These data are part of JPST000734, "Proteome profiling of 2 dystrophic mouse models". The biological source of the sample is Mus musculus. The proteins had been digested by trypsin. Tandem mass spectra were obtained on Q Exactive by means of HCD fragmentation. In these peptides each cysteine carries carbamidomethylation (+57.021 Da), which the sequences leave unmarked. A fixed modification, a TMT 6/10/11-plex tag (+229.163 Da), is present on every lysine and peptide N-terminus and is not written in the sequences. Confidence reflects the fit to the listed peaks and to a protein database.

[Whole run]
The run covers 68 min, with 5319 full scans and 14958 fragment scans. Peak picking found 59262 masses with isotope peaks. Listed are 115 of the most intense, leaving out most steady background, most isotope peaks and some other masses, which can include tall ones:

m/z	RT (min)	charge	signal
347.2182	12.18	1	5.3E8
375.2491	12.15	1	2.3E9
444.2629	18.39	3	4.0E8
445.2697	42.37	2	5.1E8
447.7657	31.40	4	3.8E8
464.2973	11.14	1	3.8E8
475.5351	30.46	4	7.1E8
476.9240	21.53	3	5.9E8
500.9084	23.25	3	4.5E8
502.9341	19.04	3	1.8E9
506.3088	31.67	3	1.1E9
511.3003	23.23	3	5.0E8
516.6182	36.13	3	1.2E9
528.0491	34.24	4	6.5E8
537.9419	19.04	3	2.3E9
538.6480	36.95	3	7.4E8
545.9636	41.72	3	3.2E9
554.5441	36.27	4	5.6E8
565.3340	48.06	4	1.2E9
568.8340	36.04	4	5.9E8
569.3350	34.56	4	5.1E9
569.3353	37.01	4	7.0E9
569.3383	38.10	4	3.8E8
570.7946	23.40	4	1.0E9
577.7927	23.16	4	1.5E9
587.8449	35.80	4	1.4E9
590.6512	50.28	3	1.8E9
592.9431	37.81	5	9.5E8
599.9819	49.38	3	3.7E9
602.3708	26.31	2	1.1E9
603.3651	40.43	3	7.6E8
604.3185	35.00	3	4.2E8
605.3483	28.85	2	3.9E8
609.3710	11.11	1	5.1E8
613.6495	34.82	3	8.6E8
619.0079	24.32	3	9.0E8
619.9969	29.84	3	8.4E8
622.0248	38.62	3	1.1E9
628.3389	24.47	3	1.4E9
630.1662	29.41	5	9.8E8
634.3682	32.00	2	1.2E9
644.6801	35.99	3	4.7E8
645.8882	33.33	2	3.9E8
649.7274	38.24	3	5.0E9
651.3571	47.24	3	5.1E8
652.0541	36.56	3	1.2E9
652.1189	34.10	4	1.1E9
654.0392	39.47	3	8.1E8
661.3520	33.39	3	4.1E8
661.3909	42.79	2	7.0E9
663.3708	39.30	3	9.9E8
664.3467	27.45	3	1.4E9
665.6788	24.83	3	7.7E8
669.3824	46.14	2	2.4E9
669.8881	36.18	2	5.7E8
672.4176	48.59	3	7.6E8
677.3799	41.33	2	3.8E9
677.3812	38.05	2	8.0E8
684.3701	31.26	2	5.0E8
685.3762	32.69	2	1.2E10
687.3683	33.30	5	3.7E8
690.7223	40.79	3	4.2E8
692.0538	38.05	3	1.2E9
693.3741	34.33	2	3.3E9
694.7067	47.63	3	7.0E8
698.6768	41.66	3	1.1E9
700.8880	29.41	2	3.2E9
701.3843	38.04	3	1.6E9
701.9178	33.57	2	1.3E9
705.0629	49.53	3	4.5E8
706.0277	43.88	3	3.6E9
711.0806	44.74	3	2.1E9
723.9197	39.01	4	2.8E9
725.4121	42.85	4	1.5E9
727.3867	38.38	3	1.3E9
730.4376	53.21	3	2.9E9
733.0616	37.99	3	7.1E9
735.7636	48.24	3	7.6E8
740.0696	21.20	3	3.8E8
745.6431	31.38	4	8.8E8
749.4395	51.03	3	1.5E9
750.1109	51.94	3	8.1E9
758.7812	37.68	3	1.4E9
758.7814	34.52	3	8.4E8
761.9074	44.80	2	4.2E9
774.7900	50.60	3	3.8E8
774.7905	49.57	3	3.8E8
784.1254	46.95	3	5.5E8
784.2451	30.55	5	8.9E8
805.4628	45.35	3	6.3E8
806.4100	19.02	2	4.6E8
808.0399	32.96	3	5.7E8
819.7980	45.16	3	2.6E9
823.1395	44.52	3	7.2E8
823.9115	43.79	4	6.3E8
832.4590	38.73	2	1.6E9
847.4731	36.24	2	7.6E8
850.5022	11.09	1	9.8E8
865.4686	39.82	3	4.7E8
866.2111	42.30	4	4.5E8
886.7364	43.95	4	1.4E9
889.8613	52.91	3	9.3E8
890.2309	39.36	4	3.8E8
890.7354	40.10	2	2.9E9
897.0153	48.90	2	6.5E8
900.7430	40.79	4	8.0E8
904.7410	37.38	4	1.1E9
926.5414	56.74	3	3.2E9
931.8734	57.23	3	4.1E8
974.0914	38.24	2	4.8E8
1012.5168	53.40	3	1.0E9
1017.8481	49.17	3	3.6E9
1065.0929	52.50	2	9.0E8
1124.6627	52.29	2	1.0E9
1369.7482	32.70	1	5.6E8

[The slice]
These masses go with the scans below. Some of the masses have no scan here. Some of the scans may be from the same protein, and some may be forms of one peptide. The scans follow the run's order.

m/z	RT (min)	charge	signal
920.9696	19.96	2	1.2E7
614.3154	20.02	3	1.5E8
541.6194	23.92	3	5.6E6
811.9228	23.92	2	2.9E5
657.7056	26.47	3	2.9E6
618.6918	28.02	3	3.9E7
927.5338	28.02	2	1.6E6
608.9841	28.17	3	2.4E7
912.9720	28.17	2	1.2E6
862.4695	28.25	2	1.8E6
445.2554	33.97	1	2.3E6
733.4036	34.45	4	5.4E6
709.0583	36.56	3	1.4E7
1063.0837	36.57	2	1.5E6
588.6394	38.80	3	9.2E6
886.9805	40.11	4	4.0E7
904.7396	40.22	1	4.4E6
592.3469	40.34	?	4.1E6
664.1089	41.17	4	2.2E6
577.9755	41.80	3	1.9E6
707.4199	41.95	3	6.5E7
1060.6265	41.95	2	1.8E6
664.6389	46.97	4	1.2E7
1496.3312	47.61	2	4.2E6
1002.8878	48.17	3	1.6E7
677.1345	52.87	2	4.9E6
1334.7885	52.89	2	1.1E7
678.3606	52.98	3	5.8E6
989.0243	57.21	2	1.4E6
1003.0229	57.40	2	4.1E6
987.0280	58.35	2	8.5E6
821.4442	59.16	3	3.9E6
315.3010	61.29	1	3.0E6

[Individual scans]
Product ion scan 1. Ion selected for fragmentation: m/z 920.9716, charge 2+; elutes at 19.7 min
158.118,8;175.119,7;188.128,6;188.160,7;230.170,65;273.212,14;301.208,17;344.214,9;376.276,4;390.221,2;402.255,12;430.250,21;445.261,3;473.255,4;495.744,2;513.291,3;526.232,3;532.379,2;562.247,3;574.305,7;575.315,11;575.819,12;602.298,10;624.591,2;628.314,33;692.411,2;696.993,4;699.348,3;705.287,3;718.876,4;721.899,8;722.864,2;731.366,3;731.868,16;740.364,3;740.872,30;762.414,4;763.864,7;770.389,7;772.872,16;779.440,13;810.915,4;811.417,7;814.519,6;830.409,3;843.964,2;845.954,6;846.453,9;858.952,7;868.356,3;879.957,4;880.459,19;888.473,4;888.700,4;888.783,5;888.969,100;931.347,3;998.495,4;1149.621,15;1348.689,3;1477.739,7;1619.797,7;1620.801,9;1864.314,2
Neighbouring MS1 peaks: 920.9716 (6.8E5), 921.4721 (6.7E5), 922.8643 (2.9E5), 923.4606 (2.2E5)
Peak assignments: 175.12 [y1], 532.38 [y2], 692.41 [y3], 779.44 [y4], 1149.62 [y8], 575.32 [y8++], 301.21 [b1], 430.25 [b2], 762.41 [y4-NH3], 513.29 [b3-CH4SO], 628.31 [b4-CH4SO], 699.35 [b5-CH4SO], 770.39 [b6-CH4SO], 998.50 [b8-CH4SO], 273.21 [a1], 402.26 [a2], 888.97 [prec-CH4SO++], 230.17 [tag ion], 575.82 [y8++ 13C]
Possible identities:
#1 AEM(ox)DAAVESCKR [99%]
Protein: Methylmalonate-semialdehyde/malonate-semialdehyde dehydrogenase [acylating], mitochondrial (Aldh6a1, Q9EQ20)

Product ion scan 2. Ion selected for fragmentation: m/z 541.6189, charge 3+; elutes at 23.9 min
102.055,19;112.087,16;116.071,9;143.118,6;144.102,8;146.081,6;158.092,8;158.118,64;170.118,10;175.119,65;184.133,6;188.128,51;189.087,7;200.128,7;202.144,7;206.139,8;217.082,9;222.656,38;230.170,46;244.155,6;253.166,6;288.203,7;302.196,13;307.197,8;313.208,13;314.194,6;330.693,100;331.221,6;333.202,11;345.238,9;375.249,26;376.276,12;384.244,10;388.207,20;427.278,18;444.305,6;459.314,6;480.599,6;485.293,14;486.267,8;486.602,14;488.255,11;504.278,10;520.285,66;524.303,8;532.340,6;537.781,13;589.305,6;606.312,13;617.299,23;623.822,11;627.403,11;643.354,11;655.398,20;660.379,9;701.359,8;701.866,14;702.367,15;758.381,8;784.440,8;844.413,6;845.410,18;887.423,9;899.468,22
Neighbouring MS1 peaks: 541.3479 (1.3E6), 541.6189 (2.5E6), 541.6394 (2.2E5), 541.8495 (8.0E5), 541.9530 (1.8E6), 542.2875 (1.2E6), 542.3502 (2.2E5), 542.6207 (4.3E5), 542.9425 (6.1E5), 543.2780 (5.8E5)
Peak assignments: 175.12 [y1], 331.22 [y2], 444.31 [y3], 222.66 [y3++], 660.38 [y5], 330.69 [y5++], 388.21 [y6++], 537.78 [y9++], 623.82 [y11++], 606.31 [b4], 158.09 [y1-NH3], 313.21 [y2-H2O], 314.19 [y2-NH3], 427.28 [y3-NH3], 643.35 [y5-NH3], 758.38 [y6-NH3], 887.42 [y7-NH3], 384.24 [b2-CH4SO], 485.29 [b3-CH4SO], 655.40 [b5-CH4SO], 784.44 [b6-CH4SO], 899.47 [b7-CH4SO], 520.29 [prec-CH4SO+++], 486.27 [internal SELR], 102.06 [E immonium], 112.09 [R-NH3 immonium], 230.17 [tag ion]
Possible identities:
#1 M(ox)ATGIEDSELRR [99%]
Protein: Cullin-4A (Cul4a, Q3TCH7)

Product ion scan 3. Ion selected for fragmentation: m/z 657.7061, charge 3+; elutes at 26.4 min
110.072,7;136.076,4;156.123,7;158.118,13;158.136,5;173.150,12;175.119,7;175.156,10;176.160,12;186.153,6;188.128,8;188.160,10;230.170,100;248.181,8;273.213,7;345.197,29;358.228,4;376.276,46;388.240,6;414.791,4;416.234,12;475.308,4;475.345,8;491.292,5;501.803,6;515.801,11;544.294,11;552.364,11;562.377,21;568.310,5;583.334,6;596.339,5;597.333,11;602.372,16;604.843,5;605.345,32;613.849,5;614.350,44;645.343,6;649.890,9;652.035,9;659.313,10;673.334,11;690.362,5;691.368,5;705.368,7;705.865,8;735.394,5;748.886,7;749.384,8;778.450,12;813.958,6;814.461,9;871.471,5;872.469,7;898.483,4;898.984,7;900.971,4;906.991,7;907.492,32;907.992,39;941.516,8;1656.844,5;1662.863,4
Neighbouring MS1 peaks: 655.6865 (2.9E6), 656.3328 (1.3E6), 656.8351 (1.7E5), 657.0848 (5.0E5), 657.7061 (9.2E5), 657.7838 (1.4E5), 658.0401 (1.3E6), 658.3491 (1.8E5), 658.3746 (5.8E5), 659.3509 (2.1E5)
Peak assignments: nothing assigned
Possible identities: unidentified

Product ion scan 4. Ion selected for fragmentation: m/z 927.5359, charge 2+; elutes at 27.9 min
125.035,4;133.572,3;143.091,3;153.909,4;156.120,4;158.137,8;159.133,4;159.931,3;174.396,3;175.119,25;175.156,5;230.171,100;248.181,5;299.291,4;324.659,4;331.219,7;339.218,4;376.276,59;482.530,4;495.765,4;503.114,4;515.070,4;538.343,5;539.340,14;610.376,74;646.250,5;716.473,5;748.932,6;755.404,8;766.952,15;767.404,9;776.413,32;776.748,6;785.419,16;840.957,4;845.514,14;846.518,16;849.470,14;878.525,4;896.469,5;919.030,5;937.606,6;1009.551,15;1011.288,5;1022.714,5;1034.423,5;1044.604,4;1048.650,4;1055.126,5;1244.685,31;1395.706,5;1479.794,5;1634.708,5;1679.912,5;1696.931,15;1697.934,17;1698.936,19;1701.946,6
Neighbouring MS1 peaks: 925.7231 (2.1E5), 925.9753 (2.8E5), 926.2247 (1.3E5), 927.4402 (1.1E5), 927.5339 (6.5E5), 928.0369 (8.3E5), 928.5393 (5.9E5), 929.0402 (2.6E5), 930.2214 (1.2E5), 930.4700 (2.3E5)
Peak assignments: 376.28 [y1], 539.34 [y2], 610.38 [y3], 896.47 [y6], 1009.55 [y7], 716.47 [b2], 845.51 [b3], 1244.69 [b7], 331.22 [a1], 230.17 [tag ion]
Possible identities:
#1 EKELGNDAYK [99%]
Protein: Stress-induced-phosphoprotein 1 (Stip1, Q60864)

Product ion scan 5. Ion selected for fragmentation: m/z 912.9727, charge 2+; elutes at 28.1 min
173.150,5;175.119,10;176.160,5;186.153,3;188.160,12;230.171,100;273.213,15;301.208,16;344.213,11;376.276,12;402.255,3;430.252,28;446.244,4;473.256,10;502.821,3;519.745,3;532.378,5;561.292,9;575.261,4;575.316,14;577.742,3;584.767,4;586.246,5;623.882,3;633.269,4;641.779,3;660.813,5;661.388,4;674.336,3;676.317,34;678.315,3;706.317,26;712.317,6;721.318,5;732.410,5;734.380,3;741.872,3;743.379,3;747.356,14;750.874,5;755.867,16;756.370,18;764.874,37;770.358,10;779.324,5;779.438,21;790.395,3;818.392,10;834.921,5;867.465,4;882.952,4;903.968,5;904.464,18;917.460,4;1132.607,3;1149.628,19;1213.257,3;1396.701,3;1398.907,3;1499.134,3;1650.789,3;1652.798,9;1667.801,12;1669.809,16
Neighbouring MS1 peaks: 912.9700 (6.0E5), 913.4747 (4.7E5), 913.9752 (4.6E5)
Against scan 1, the neutral mass is about 16.00 Da lighter. Shared peaks include that scan's b1, b2, y1, y2, y4, y8 and y8++.
Peak assignments: 175.12 [y1], 532.38 [y2], 779.44 [y4], 1149.63 [y8], 575.32 [y8++], 301.21 [b1], 430.25 [b2], 561.29 [b3], 676.32 [b4], 747.36 [b5], 818.39 [b6], 917.46 [b7], 1132.61 [y8-NH3], 273.21 [a1], 402.26 [a2], 790.40 [a6], 903.97 [prec-H2O++], 904.46 [prec-NH3++], 230.17 [tag ion]
Possible identities:
#1 AEMDAAVESCKR [99%]
Protein: Methylmalonate-semialdehyde/malonate-semialdehyde dehydrogenase [acylating], mitochondrial (Aldh6a1, Q9EQ20)

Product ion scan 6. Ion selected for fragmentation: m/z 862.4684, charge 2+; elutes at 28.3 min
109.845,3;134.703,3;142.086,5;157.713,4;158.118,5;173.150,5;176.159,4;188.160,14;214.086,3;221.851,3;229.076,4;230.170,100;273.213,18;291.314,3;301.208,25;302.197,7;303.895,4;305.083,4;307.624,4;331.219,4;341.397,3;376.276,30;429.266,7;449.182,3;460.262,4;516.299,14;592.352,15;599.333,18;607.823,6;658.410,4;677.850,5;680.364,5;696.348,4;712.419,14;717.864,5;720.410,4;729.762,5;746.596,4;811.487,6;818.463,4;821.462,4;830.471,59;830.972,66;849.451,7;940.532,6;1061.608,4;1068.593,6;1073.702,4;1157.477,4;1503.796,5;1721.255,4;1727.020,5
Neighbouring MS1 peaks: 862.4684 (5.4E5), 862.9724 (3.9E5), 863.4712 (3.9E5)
Peak assignments: 376.28 [y1], 592.35 [y3], 720.41 [y4], 849.45 [y5], 1061.61 [y7], 301.21 [b1], 429.27 [b2], 516.30 [b3], 599.33 [b4-CH4SO], 712.42 [b5-CH4SO], 811.49 [b6-CH4SO], 940.53 [b7-CH4SO], 1068.59 [b8-CH4SO], 273.21 [a1], 830.47 [prec-CH4SO++], 230.17 [tag ion], 830.97 [prec-CH4SO++ 13C]
Possible identities:
#1 AQSM(ox)LVEQSEK [99%]
Protein: Dual serine/threonine and tyrosine protein kinase (Dstyk, Q6XUX1)

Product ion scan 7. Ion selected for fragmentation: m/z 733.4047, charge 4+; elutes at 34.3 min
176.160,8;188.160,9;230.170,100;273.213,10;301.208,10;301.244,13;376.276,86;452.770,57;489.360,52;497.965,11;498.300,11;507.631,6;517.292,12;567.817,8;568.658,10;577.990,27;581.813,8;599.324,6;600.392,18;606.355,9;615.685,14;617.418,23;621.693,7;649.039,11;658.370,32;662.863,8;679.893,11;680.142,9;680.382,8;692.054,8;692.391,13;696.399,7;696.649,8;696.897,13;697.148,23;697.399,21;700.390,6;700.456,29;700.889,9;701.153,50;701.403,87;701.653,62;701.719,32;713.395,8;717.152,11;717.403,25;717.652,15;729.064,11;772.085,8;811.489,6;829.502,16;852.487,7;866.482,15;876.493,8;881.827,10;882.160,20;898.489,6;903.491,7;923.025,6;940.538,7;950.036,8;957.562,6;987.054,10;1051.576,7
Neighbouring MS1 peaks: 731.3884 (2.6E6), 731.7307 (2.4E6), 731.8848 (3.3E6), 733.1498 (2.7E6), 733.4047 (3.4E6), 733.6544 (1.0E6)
Peak assignments: 376.28 [y1], 489.36 [y2], 617.42 [y3], 301.21 [b1], 452.77 [b4++], 517.29 [b5++], 581.81 [b6++], 600.39 [y3-NH3], 700.46 [y4-CH4SO], 829.50 [y5-CH4SO], 876.49 [y10-NH3++], 273.21 [a1], 717.40 [prec-CH4SO++++], 230.17 [tag ion], 717.65 [prec-CH4SO++++ 13C]
Possible identities:
#1 AMKDEEKM(diox)EILEM(ox)QLK [35%]
Protein: Tropomyosin alpha-4 chain (Tpm4, Q6IRU2), if the peptide is right

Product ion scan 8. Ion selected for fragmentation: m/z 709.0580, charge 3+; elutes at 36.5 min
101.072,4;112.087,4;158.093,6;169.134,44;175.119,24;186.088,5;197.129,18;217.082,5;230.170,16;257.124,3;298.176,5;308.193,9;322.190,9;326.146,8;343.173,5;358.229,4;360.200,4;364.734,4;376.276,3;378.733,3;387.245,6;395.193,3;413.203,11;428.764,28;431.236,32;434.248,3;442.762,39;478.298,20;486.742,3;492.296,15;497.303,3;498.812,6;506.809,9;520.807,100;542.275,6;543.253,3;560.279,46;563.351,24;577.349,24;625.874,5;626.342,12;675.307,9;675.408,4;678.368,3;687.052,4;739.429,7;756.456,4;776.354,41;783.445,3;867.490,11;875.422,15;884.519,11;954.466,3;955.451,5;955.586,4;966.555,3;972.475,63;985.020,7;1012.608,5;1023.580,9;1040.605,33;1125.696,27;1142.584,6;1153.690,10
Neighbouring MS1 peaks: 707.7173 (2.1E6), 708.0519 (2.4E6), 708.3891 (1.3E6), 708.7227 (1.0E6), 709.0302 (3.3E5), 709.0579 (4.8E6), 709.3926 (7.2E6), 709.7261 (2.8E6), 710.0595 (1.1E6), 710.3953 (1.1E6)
Peak assignments: 175.12 [y1], 360.20 [y3], 431.24 [y4], 560.28 [y5], 675.31 [y6], 776.35 [y7], 875.42 [y8], 972.48 [y9], 486.74 [y9++], 1142.58 [y11], 358.23 [b1], 322.19 [b3++], 756.46 [b4], 378.73 [b4++], 884.52 [b5], 442.76 [b5++], 492.30 [b6++], 1040.61 [b7], 520.81 [b7++], 1153.69 [b8], 577.35 [b8++], 625.87 [b9++], 675.41 [b10++], 783.45 [b12++], 158.09 [y1-NH3], 343.17 [y3-NH3], 543.25 [y5-NH3], 954.47 [y9-H2O], 955.45 [y9-NH3], 497.30 [b2-NH3], 626.34 [b3-NH3], 739.43 [b4-NH3], 867.49 [b5-NH3], 434.25 [b5-NH3++], 966.56 [b6-NH3], 1023.58 [b7-NH3], 1012.61 [a7], 1125.70 [a8], 169.13 [internal PV-CO], 186.09 [internal GQ], 197.13 [internal PV], 217.08 [internal TD], 257.12 [internal AGQ], 298.18 [internal PVT], 413.20 [internal PVTD], 101.07 [Q immonium], 112.09 [R-NH3 immonium], 230.17 [tag ion]
Possible identities:
#1 QRELQVGIPVTDEAGQR [99%]
Protein: Sideroflexin-3 (Sfxn3, Q91V61)

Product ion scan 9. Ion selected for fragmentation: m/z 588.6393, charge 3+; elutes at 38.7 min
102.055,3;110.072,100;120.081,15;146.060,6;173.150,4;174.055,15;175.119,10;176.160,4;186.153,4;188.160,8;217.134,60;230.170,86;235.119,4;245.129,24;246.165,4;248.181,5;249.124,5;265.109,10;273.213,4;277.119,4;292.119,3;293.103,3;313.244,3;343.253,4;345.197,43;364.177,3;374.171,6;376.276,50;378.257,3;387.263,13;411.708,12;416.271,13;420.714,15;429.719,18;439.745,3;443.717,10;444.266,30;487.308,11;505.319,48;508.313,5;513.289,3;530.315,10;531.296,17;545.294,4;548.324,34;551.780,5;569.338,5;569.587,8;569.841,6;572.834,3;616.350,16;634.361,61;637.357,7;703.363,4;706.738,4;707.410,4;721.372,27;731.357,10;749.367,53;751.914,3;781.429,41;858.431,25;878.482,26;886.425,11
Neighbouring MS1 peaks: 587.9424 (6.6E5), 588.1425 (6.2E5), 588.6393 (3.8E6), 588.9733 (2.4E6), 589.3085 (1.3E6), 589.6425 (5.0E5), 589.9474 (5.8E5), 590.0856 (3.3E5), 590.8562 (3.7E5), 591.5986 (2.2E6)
Peak assignments: 376.28 [y1], 505.32 [y2], 634.36 [y3], 781.43 [y4], 878.48 [y5], 439.75 [y5++], 345.20 [b1], 444.27 [b2], 531.30 [b3], 749.37 [b4], 886.43 [b5], 443.72 [b5++], 487.31 [y2-H2O], 616.35 [y3-H2O], 513.29 [b3-H2O], 731.36 [b4-H2O], 416.27 [a2], 721.37 [a4], 858.43 [a5], 217.13 [internal PF-CO], 235.12 [internal HP], 245.13 [internal PF], 249.12 [internal FE-CO], 277.12 [internal FE], 374.17 [internal PFE], 102.06 [E immonium], 110.07 [H immonium], 120.08 [F immonium], 230.17 [tag ion]
Possible identities:
#1 DVSW(diox)HPFEEK [90%]
Protein: DDB1- and CUL4-associated factor 11 (Dcaf11, Q91VU6)

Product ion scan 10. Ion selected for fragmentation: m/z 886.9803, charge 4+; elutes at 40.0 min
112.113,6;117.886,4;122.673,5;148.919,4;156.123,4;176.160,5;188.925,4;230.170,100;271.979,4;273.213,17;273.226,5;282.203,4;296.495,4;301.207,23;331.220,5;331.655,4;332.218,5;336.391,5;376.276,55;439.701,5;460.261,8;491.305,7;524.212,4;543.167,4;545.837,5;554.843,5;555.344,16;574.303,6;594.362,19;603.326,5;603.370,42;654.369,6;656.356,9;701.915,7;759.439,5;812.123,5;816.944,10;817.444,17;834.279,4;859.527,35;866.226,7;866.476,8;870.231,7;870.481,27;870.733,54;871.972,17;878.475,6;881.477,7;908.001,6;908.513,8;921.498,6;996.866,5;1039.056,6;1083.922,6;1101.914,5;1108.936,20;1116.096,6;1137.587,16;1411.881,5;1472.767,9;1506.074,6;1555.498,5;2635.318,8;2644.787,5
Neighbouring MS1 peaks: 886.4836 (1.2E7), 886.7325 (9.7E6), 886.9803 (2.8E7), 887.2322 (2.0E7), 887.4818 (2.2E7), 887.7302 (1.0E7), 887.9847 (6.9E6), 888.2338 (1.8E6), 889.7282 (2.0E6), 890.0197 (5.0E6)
Peak assignments: nothing assigned
Possible identities: unidentified

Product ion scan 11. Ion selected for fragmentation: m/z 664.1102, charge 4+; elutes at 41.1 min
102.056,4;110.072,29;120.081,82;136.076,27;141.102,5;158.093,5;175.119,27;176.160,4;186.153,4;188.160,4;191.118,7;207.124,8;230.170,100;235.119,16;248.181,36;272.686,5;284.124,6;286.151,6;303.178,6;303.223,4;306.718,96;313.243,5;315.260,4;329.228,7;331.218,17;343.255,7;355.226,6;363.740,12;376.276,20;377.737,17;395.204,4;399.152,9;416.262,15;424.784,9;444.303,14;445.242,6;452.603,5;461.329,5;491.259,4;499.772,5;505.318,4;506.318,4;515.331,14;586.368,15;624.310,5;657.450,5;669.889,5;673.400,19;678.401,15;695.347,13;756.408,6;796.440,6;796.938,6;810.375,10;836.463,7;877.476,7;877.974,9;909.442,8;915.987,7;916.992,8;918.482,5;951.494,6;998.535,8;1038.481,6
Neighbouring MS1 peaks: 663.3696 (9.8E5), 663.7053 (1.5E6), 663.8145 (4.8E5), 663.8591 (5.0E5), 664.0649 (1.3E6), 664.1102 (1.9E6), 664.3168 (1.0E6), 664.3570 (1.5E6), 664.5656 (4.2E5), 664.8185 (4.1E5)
Peak assignments: 175.12 [y1], 303.18 [y2], 416.26 [y3], 515.33 [y4], 586.37 [y5], 673.40 [y6], 836.46 [y7], 951.49 [y8], 796.44 [y12++], 331.22 [b1], 444.30 [b2], 158.09 [y1-NH3], 286.15 [y2-NH3], 998.54 [b7-CH4SO], 303.22 [a1], 284.12 [internal PAD], 399.15 [internal PADD], 102.06 [E immonium], 136.08 [Y immonium], 230.17 [tag ion], 796.94 [y12++ 13C]
Possible identities:
#1 TLM(ox)LNEDKPADDYSAVLQR [90%]
Protein: Sarcalumenin (Srl, Q7TQ48)

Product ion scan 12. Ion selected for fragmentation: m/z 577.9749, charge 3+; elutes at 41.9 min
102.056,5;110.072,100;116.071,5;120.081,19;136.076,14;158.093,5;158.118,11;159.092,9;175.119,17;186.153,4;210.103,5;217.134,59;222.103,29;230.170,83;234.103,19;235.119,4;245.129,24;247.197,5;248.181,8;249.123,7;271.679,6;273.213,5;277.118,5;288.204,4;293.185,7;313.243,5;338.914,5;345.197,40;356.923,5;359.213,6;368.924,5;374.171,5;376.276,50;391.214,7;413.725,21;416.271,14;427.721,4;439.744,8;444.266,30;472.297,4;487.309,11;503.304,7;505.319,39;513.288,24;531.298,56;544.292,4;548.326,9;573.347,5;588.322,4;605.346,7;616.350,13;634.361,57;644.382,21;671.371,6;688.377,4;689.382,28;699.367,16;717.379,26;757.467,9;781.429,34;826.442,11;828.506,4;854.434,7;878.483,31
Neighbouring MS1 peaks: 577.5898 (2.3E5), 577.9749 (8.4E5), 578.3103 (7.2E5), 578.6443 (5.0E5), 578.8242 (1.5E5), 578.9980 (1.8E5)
Against scan 9, the neutral mass is about 31.99 Da lighter. Recurring here: scan 9's b2, b3, y1, y2, y3, y4, y5 and y5++. Moved by the same mass, divided by the ion's charge: scan 9's b4 to 717.38, b5 to 854.43, b5++ to 427.72.
Peak assignments: 376.28 [y1], 505.32 [y2], 634.36 [y3], 781.43 [y4], 391.21 [y4++], 878.48 [y5], 439.74 [y5++], 345.20 [b1], 444.27 [b2], 531.30 [b3], 717.38 [b4], 854.43 [b5], 427.72 [b5++], 487.31 [y2-H2O], 616.35 [y3-H2O], 513.29 [b3-H2O], 699.37 [b4-H2O], 416.27 [a2], 503.30 [a3], 689.38 [a4], 826.44 [a5], 217.13 [internal PF-CO], 235.12 [internal HP], 245.13 [internal PF], 249.12 [internal FE-CO], 277.12 [internal FE], 374.17 [internal PFE], 102.06 [E immonium], 110.07 [H immonium], 120.08 [F immonium], 159.09 [W immonium], 230.17 [tag ion]
Possible identities:
#1 DVSWHPFEEK [99%]
Protein: DDB1- and CUL4-associated factor 11 (Dcaf11, Q91VU6)

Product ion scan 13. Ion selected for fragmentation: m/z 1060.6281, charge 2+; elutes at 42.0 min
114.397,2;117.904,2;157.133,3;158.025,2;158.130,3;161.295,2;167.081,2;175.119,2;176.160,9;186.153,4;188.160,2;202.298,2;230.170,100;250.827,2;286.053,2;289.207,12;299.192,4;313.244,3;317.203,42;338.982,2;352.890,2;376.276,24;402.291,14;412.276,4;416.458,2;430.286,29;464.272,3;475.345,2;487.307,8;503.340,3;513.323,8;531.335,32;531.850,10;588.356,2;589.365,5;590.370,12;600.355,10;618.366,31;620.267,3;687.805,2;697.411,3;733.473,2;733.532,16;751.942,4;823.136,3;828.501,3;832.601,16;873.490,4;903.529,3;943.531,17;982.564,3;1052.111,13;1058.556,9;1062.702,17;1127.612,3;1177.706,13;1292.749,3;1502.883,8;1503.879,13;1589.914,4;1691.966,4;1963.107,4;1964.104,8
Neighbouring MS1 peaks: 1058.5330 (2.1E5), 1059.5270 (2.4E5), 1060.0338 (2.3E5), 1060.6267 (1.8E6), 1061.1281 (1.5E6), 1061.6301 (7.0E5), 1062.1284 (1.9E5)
Peak assignments: 376.28 [y1], 733.53 [y2], 832.60 [y3], 1062.70 [y5], 589.37 [y6++], 1292.75 [y7], 1502.88 [y9], 751.94 [y9++], 1589.91 [y10], 317.20 [b1], 430.29 [b2], 531.34 [b3], 618.37 [b4], 828.50 [b6], 943.53 [b7], 1058.56 [b8], 412.28 [b2-H2O], 513.32 [b3-H2O], 600.36 [b4-H2O], 697.41 [b5-H2O], 289.21 [a1], 402.29 [a2], 503.34 [a3], 590.37 [a4], 1052.11 [prec-NH3++], 230.17 [tag ion], 1503.88 [y9 13C]
Possible identities:
#1 SLTSPLDDTEVKK [99%]
Protein: Vesicle-associated membrane protein-associated protein B (Vapb, Q9QY76)

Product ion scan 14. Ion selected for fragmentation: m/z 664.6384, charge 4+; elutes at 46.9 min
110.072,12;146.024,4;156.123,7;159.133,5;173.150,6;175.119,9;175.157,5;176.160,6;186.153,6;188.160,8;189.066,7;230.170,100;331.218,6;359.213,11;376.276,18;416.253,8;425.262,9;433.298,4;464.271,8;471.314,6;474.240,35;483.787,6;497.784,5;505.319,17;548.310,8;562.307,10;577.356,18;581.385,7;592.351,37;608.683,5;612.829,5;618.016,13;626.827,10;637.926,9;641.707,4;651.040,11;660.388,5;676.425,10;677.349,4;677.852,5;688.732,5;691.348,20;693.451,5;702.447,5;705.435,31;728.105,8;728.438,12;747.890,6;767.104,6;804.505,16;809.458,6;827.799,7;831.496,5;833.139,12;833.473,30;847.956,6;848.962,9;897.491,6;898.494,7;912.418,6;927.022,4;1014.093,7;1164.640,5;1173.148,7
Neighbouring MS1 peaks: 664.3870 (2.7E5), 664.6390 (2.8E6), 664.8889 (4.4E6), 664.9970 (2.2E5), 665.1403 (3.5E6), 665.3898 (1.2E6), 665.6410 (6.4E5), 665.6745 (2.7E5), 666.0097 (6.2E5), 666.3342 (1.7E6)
Peak assignments: 376.28 [y1], 804.51 [y5], 581.39 [y6++], 637.93 [y7++], 702.45 [y8++], 728.11 [y12+++], 359.21 [b1], 474.24 [b2], 831.50 [b3], 416.25 [b3++], 497.78 [b4++], 562.31 [b5++], 626.83 [b6++], 691.35 [b7++], 747.89 [b8++], 618.02 [b9+++], 331.22 [a1], 230.17 [tag ion], 728.44 [y12+++ 13C]
Possible identities:
#1 EDKYEEEIKLLSDK [99%]
Protein: Tropomyosin alpha-4 chain (Tpm4, Q6IRU2)

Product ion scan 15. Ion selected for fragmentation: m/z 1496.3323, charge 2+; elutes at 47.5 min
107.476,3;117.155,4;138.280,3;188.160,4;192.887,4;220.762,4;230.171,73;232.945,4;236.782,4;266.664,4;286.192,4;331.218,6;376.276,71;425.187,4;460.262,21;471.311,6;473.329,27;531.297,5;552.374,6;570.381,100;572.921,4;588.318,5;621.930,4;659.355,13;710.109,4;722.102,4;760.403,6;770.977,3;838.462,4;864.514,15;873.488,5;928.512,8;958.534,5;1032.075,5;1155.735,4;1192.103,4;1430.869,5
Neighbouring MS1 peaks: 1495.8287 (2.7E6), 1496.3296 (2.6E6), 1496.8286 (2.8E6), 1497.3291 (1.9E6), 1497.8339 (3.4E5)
Peak assignments: 376.28 [y1], 473.33 [y2], 570.38 [y3], 928.51 [y6], 331.22 [b1], 460.26 [b2], 531.30 [b3], 588.32 [b4], 659.36 [b5], 760.40 [b6], 873.49 [b7], 1430.87 [b10], 958.53 [b14++], 1032.08 [b15++], 552.37 [y3-H2O], 864.51 [y6-CH4SO], 230.17 [tag ion]
Possible identities:
#1 TEAGATLTVKEDQIFPM(ox)NPPK as its M+1 isotope [80%]
#2 TEAGATLTVKEDQIFP(ox)MNPPK as its M+1 isotope [15%]
These differ only in where the modification sits.
Protein: Myosin-2 (Myh2, G3UW82)

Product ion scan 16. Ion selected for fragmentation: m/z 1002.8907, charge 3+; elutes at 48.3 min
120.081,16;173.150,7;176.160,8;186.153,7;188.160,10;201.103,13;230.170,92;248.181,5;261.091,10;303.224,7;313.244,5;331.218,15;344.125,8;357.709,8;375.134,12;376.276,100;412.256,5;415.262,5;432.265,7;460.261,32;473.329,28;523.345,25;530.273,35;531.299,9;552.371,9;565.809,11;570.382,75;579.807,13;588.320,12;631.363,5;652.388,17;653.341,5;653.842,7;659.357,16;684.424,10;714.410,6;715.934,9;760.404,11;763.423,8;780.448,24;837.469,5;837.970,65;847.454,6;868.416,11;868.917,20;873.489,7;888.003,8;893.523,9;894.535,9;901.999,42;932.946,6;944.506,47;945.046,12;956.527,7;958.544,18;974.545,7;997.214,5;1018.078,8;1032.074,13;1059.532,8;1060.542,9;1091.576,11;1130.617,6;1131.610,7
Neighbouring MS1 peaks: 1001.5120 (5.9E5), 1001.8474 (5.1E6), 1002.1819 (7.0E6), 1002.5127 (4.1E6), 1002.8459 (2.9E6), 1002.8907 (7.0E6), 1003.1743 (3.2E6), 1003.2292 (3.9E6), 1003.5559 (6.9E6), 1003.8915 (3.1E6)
Peak assignments: 376.28 [y1], 473.33 [y2], 570.38 [y3], 684.42 [y4], 847.45 [y5], 944.51 [y6], 1091.58 [y7], 331.22 [b1], 460.26 [b2], 531.30 [b3], 588.32 [b4], 659.36 [b5], 760.40 [b6], 873.49 [b7], 974.55 [b8], 715.93 [b10++], 837.97 [b12++], 902.00 [b13++], 958.54 [b14++], 1032.07 [b15++], 552.37 [y3-H2O], 956.53 [b8-H2O], 303.22 [a1], 432.27 [a2], 631.36 [a5], 997.21 [prec-NH3+++], 261.09 [internal PM(diox)], 375.13 [internal PM(diox)N], 120.08 [F immonium], 230.17 [tag ion]
Possible identities:
#1 TEAGATLTVKEDQIFPM(diox)NPPK [90%]
Protein: Myosin-2 (Myh2, G3UW82)

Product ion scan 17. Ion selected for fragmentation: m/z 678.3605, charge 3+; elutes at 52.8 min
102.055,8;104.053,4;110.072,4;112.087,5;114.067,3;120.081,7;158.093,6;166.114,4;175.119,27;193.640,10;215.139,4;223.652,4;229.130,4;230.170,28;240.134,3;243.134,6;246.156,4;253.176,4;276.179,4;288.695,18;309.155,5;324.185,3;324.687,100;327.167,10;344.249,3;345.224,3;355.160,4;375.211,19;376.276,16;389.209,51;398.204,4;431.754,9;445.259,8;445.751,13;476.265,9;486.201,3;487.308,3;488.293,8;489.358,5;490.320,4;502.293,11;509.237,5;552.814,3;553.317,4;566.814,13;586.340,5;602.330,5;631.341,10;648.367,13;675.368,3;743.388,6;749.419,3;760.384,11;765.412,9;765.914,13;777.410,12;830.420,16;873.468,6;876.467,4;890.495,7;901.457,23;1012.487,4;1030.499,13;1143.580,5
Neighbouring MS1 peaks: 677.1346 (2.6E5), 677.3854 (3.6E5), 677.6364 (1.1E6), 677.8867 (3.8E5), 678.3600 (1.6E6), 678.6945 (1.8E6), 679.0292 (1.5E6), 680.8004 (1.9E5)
Peak assignments: 175.12 [y1], 246.16 [y2], 345.22 [y3], 476.27 [y4], 743.39 [y7], 830.42 [y8], 901.46 [y9], 1030.50 [y10], 1143.58 [y11], 193.64 [b1++], 648.37 [b3], 324.69 [b3++], 777.41 [b4], 389.21 [b4++], 890.50 [b5], 445.75 [b5++], 502.29 [b6++], 566.81 [b7++], 602.33 [b8++], 158.09 [y1-NH3], 229.13 [y2-NH3], 1012.49 [y10-H2O], 631.34 [b3-NH3], 760.38 [b4-NH3], 873.47 [b5-NH3], 749.42 [a4], 215.14 [internal EI-CO], 243.13 [internal EI], 355.16 [internal SD(-h2o)GI], 102.06 [E immonium], 104.05 [M immonium], 112.09 [R-NH3 immonium], 120.08 [F immonium], 230.17 [tag ion]
Possible identities:
#1 RFDEILEASD(-h2o)GIMVAR [85%]
Protein: Pyruvate kinase PKM (Pkm, P52480)

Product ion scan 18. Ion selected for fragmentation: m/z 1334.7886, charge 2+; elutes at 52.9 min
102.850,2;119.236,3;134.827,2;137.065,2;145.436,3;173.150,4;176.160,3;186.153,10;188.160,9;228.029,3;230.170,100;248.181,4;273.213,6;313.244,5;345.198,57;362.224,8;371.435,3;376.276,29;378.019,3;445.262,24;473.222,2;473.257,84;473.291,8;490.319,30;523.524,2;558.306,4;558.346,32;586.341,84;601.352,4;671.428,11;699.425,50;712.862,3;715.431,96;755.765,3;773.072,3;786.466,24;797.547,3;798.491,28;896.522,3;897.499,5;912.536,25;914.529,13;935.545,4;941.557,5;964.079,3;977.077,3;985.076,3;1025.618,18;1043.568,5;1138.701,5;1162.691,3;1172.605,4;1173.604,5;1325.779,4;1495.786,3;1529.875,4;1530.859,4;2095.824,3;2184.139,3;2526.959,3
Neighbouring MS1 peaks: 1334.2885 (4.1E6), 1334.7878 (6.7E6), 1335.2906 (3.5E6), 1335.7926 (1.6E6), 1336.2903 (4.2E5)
Peak assignments: 376.28 [y1], 490.32 [y2], 715.43 [y4], 786.47 [y5], 914.53 [y6], 1043.57 [y7], 1172.61 [y8], 1529.88 [y9], 935.55 [y12++], 985.08 [y13++], 345.20 [b1], 473.26 [b2], 586.34 [b3], 699.43 [b4], 798.49 [b5], 912.54 [b6], 1025.62 [b7], 1138.70 [b8], 941.56 [b12++], 977.08 [b13++], 473.29 [y2-NH3], 601.35 [y3-NH3], 897.50 [y6-NH3], 445.26 [a2], 558.35 [a3], 671.43 [a4], 1325.78 [prec-NH3++], 230.17 [tag ion], 1173.60 [y8 13C]
Possible identities:
#1 DQLIVNLLKEEQAPQNK as its M+1 isotope [90%]
Protein: L-lactate dehydrogenase A chain (Ldha, P06151)

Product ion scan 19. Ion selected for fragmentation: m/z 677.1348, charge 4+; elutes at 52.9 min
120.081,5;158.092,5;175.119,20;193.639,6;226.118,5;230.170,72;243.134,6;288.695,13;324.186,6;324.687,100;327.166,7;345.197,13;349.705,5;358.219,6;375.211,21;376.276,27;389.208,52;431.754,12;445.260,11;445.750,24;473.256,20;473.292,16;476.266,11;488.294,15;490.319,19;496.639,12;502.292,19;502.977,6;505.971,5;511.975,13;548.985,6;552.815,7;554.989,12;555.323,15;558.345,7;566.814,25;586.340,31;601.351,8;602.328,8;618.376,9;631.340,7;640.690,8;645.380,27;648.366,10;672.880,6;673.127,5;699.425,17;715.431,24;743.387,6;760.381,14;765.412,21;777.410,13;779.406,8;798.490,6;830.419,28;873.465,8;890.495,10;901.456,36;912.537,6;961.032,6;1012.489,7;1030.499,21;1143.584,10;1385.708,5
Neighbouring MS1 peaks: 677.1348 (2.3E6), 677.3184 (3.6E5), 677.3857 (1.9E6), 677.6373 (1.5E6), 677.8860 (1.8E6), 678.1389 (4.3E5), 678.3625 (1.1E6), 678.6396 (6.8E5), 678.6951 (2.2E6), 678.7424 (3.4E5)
Peak assignments: 376.28 [y1], 490.32 [y2], 618.38 [y3], 715.43 [y4], 358.22 [y4++], 345.20 [b1], 473.26 [b2], 586.34 [b3], 699.43 [b4], 798.49 [b5], 912.54 [b6], 473.29 [y2-NH3], 601.35 [y3-NH3], 349.71 [y4-NH3++], 445.26 [a2], 558.35 [a3], 672.88 [prec-NH3++++], 230.17 [tag ion], 673.13 [prec-NH3++++ 13C]
Possible identities:
#1 DQLIVNLLKEEQAPQNK and a calcium ion in place of two protons (+37.947 Da), position not fixed by the fragments [90%]
Protein: L-lactate dehydrogenase A chain (Ldha, P06151)

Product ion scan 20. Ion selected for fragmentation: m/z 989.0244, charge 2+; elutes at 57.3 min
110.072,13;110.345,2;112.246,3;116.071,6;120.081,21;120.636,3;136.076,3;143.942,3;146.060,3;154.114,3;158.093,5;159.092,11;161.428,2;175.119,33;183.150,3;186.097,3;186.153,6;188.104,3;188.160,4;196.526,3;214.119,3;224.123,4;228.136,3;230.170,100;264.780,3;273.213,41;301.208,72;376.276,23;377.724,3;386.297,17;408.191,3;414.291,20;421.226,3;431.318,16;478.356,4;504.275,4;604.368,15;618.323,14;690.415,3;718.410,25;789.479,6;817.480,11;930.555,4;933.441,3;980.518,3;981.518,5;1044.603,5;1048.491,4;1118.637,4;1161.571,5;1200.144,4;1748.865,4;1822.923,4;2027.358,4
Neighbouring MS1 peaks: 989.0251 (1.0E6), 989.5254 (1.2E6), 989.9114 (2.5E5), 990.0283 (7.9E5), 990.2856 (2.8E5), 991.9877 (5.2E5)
Peak assignments: 175.12 [y1], 504.28 [y4], 618.32 [y5], 933.44 [y7], 301.21 [b1], 414.29 [b2], 604.37 [b3], 718.41 [b4], 817.48 [b5], 930.56 [b6], 1044.60 [b7], 158.09 [y1-NH3], 273.21 [a1], 386.30 [a2], 690.42 [a4], 789.48 [a5], 980.52 [prec-NH3++], 214.12 [internal NV], 228.14 [internal IN], 159.09 [W immonium], 230.17 [tag ion]
Possible identities:
#1 AIW(kyn)NVINWENVTER [90%]
Protein: Superoxide dismutase [Mn], mitochondrial (Sod2, P09671)

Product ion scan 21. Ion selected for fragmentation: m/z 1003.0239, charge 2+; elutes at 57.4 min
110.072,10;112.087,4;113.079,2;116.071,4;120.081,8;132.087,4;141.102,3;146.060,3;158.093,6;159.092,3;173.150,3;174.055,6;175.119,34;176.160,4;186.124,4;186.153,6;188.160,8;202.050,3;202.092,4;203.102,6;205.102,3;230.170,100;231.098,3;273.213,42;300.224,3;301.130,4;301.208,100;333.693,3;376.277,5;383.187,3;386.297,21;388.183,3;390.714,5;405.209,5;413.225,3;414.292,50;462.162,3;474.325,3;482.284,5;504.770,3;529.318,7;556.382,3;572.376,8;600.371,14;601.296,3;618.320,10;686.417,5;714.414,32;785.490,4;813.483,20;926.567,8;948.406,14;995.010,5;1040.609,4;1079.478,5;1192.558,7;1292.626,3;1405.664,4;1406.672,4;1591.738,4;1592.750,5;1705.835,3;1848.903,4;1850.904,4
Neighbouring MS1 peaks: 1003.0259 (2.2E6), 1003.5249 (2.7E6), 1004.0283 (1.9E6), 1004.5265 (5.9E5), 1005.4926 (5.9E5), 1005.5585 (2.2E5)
Against scan 20, the neutral mass is about 28.00 Da heavier. Recurring here: scan 20's b1, b2, y1 and y5.
Peak assignments: 175.12 [y1], 405.21 [y3], 618.32 [y5], 1079.48 [y8], 1192.56 [y9], 1405.66 [y11], 1591.74 [y12], 301.21 [b1], 414.29 [b2], 600.37 [b3], 714.41 [b4], 813.48 [b5], 926.57 [b6], 1040.61 [b7], 158.09 [y1-NH3], 388.18 [y3-NH3], 601.30 [y5-NH3], 948.41 [y7-NH3], 273.21 [a1], 386.30 [a2], 572.38 [a3], 686.42 [a4], 785.49 [a5], 203.10 [internal TE-CO], 231.10 [internal TE], 301.13 [internal WN], 462.16 [internal NW(diox)E], 112.09 [R-NH3 immonium], 159.09 [W immonium], 230.17 [tag ion], 1406.67 [y11 13C], 1592.75 [y12 13C]
Possible identities:
#1 AIWNVINW(diox)ENVTER [90%]
Protein: Superoxide dismutase [Mn], mitochondrial (Sod2, P09671)

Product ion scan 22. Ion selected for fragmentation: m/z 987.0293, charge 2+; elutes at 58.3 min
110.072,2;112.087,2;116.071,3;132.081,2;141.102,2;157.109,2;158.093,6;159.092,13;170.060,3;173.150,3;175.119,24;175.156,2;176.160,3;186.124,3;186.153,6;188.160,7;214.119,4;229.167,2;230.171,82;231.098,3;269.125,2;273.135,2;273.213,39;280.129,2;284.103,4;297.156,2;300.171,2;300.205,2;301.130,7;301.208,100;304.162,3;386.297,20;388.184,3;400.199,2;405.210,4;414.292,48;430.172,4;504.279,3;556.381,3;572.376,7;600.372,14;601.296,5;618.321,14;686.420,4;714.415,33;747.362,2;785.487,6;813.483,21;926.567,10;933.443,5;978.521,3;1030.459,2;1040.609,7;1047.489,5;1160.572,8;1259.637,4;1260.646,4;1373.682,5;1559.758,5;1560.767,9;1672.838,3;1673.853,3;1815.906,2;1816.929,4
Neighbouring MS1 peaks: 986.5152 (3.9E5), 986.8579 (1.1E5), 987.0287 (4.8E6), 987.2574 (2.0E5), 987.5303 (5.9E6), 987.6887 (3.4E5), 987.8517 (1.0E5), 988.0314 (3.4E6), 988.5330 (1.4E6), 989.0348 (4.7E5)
Relative to scan 20, this peptide measures about 3.99 Da lighter. The peaks in common include scan 20's b1, b2, y1, y4, y5 and y7. Shifted by that mass: scan 20's b3 to 600.37, b4 to 714.42, b5 to 813.48, b6 to 926.57, b7 to 1040.61.
Peak assignments: 175.12 [y1], 304.16 [y2], 405.21 [y3], 504.28 [y4], 618.32 [y5], 747.36 [y6], 933.44 [y7], 1047.49 [y8], 1160.57 [y9], 1259.64 [y10], 1373.68 [y11], 1559.76 [y12], 1672.84 [y13], 301.21 [b1], 414.29 [b2], 600.37 [b3], 714.42 [b4], 813.48 [b5], 926.57 [b6], 1040.61 [b7], 157.11 [y1-H2O], 158.09 [y1-NH3], 388.18 [y3-NH3], 601.30 [y5-NH3], 1030.46 [y8-NH3], 273.21 [a1], 386.30 [a2], 572.38 [a3], 686.42 [a4], 785.49 [a5], 978.52 [prec-NH3++], 186.12 [internal NV-CO], 214.12 [internal NV], 231.10 [internal TE], 273.14 [internal WN-CO], 300.17 [internal IW], 301.13 [internal WN], 400.20 [internal WNV], 430.17 [internal NWE], 112.09 [R-NH3 immonium], 159.09 [W immonium], 230.17 [tag ion], 1260.65 [y10 13C], 1673.85 [y13 13C]
Possible identities:
#1 AIWNVINWENVTER [99%]
Protein: Superoxide dismutase [Mn], mitochondrial (Sod2, P09671)

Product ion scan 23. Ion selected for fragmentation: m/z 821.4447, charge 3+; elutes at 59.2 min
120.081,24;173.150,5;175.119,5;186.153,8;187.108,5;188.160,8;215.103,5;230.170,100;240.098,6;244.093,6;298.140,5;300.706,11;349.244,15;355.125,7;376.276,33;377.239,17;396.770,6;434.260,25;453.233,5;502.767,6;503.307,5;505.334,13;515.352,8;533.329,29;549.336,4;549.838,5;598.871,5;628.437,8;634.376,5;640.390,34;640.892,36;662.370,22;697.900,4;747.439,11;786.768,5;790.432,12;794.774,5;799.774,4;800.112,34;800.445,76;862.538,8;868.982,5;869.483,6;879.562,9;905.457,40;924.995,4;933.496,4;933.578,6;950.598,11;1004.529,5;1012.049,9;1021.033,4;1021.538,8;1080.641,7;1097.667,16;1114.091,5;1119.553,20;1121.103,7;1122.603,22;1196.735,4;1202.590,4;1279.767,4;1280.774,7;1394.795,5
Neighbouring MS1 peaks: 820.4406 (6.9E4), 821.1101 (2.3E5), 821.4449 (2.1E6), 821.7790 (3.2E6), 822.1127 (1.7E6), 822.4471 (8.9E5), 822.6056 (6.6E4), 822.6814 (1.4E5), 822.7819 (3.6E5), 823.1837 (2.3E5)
Peak assignments: 376.28 [y1], 396.77 [y4++], 879.56 [y5], 950.60 [y6], 1097.67 [y7], 549.34 [y7++], 1196.74 [y8], 598.87 [y8++], 377.24 [b1], 434.26 [b2], 533.33 [b3], 662.37 [b4], 790.43 [b5], 905.46 [b6], 1004.53 [b7], 1119.55 [b8], 515.35 [y2-NH3], 628.44 [y3-NH3], 862.54 [y5-NH3], 933.58 [y6-NH3], 1080.64 [y7-NH3], 1279.77 [y9-CH4SO], 1394.80 [y10-CH4SO], 1202.59 [b9-CH4SO], 349.24 [a1], 505.33 [a3], 634.38 [a4], 800.11 [prec-CH4SO+++], 187.11 [internal DV-CO], 215.10 [internal DV], 244.09 [internal QD], 120.08 [F immonium], 230.17 [tag ion], 549.84 [y7++ 13C], 800.45 [prec-CH4SO+++ 13C]
Possible identities:
#1 FGVEQDVDM(ox)VFASFIRK [99%]
Protein: Pyruvate kinase PKM (Pkm, P52480)

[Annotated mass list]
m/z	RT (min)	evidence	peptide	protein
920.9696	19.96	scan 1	AEM(ox)DAAVESCKR	Aldh6a1
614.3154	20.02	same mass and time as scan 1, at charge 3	AEM(ox)DAAVESCKR	Aldh6a1
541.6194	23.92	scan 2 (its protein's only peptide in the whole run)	M(ox)ATGIEDSELRR	Cul4a (rests on one peptide)
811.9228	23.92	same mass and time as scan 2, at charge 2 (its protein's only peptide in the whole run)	M(ox)ATGIEDSELRR	Cul4a (rests on one peptide)
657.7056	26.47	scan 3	unknown	-
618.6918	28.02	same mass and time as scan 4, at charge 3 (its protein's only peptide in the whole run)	EKELGNDAYK	Stip1 (rests on one peptide)
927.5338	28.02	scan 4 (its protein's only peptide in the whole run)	EKELGNDAYK	Stip1 (rests on one peptide)
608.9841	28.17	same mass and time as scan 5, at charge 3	AEMDAAVESCKR	Aldh6a1
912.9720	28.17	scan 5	AEMDAAVESCKR	Aldh6a1
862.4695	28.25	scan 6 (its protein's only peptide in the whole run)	AQSM(ox)LVEQSEK	Dstyk (rests on one peptide)
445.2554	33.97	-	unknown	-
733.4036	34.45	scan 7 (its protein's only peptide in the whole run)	AMKDEEKM(diox)EILEM(ox)QLK (only a guess)	Tpm4, if the peptide is right (rests on one peptide)
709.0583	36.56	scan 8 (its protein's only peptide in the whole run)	QRELQVGIPVTDEAGQR	Sfxn3 (rests on one peptide)
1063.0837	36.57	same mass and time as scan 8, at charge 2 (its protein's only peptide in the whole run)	QRELQVGIPVTDEAGQR	Sfxn3 (rests on one peptide)
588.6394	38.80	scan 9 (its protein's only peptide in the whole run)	DVSW(diox)HPFEEK	Dcaf11 (rests on one peptide)
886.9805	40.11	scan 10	unknown	-
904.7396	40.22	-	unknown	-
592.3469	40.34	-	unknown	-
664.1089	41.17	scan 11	TLM(ox)LNEDKPADDYSAVLQR	Srl
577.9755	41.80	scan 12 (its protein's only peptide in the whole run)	DVSWHPFEEK	Dcaf11 (rests on one peptide)
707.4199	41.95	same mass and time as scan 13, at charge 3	SLTSPLDDTEVKK	Vapb
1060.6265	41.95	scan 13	SLTSPLDDTEVKK	Vapb
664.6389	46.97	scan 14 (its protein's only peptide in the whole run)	EDKYEEEIKLLSDK	Tpm4 (rests on one peptide)
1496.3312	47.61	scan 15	TEAGATLTVKEDQIFPM(ox)NPPK as its M+1 isotope (site uncertain)	Myh2
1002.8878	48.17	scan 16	TEAGATLTVKEDQIFPM(diox)NPPK	Myh2
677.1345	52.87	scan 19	DQLIVNLLKEEQAPQNK, carrying a calcium ion in place of two protons (+37.947 Da) at an undetermined site	Ldha
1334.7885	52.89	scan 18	DQLIVNLLKEEQAPQNK as its M+1 isotope	Ldha
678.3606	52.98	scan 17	RFDEILEASD(-h2o)GIMVAR	Pkm
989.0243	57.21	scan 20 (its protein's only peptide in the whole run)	AIW(kyn)NVINWENVTER	Sod2 (rests on one peptide)
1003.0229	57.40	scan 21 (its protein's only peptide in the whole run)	AIWNVINW(diox)ENVTER	Sod2 (rests on one peptide)
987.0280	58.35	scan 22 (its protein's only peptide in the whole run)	AIWNVINWENVTER	Sod2 (rests on one peptide)
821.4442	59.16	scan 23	FGVEQDVDM(ox)VFASFIRK	Pkm
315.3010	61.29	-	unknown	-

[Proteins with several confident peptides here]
- Scans 17 and 23: 2 peptides of Pyruvate kinase PKM (Pkm, P52480). These scans cover residues 231-247 and 279-294 of its 531 residues.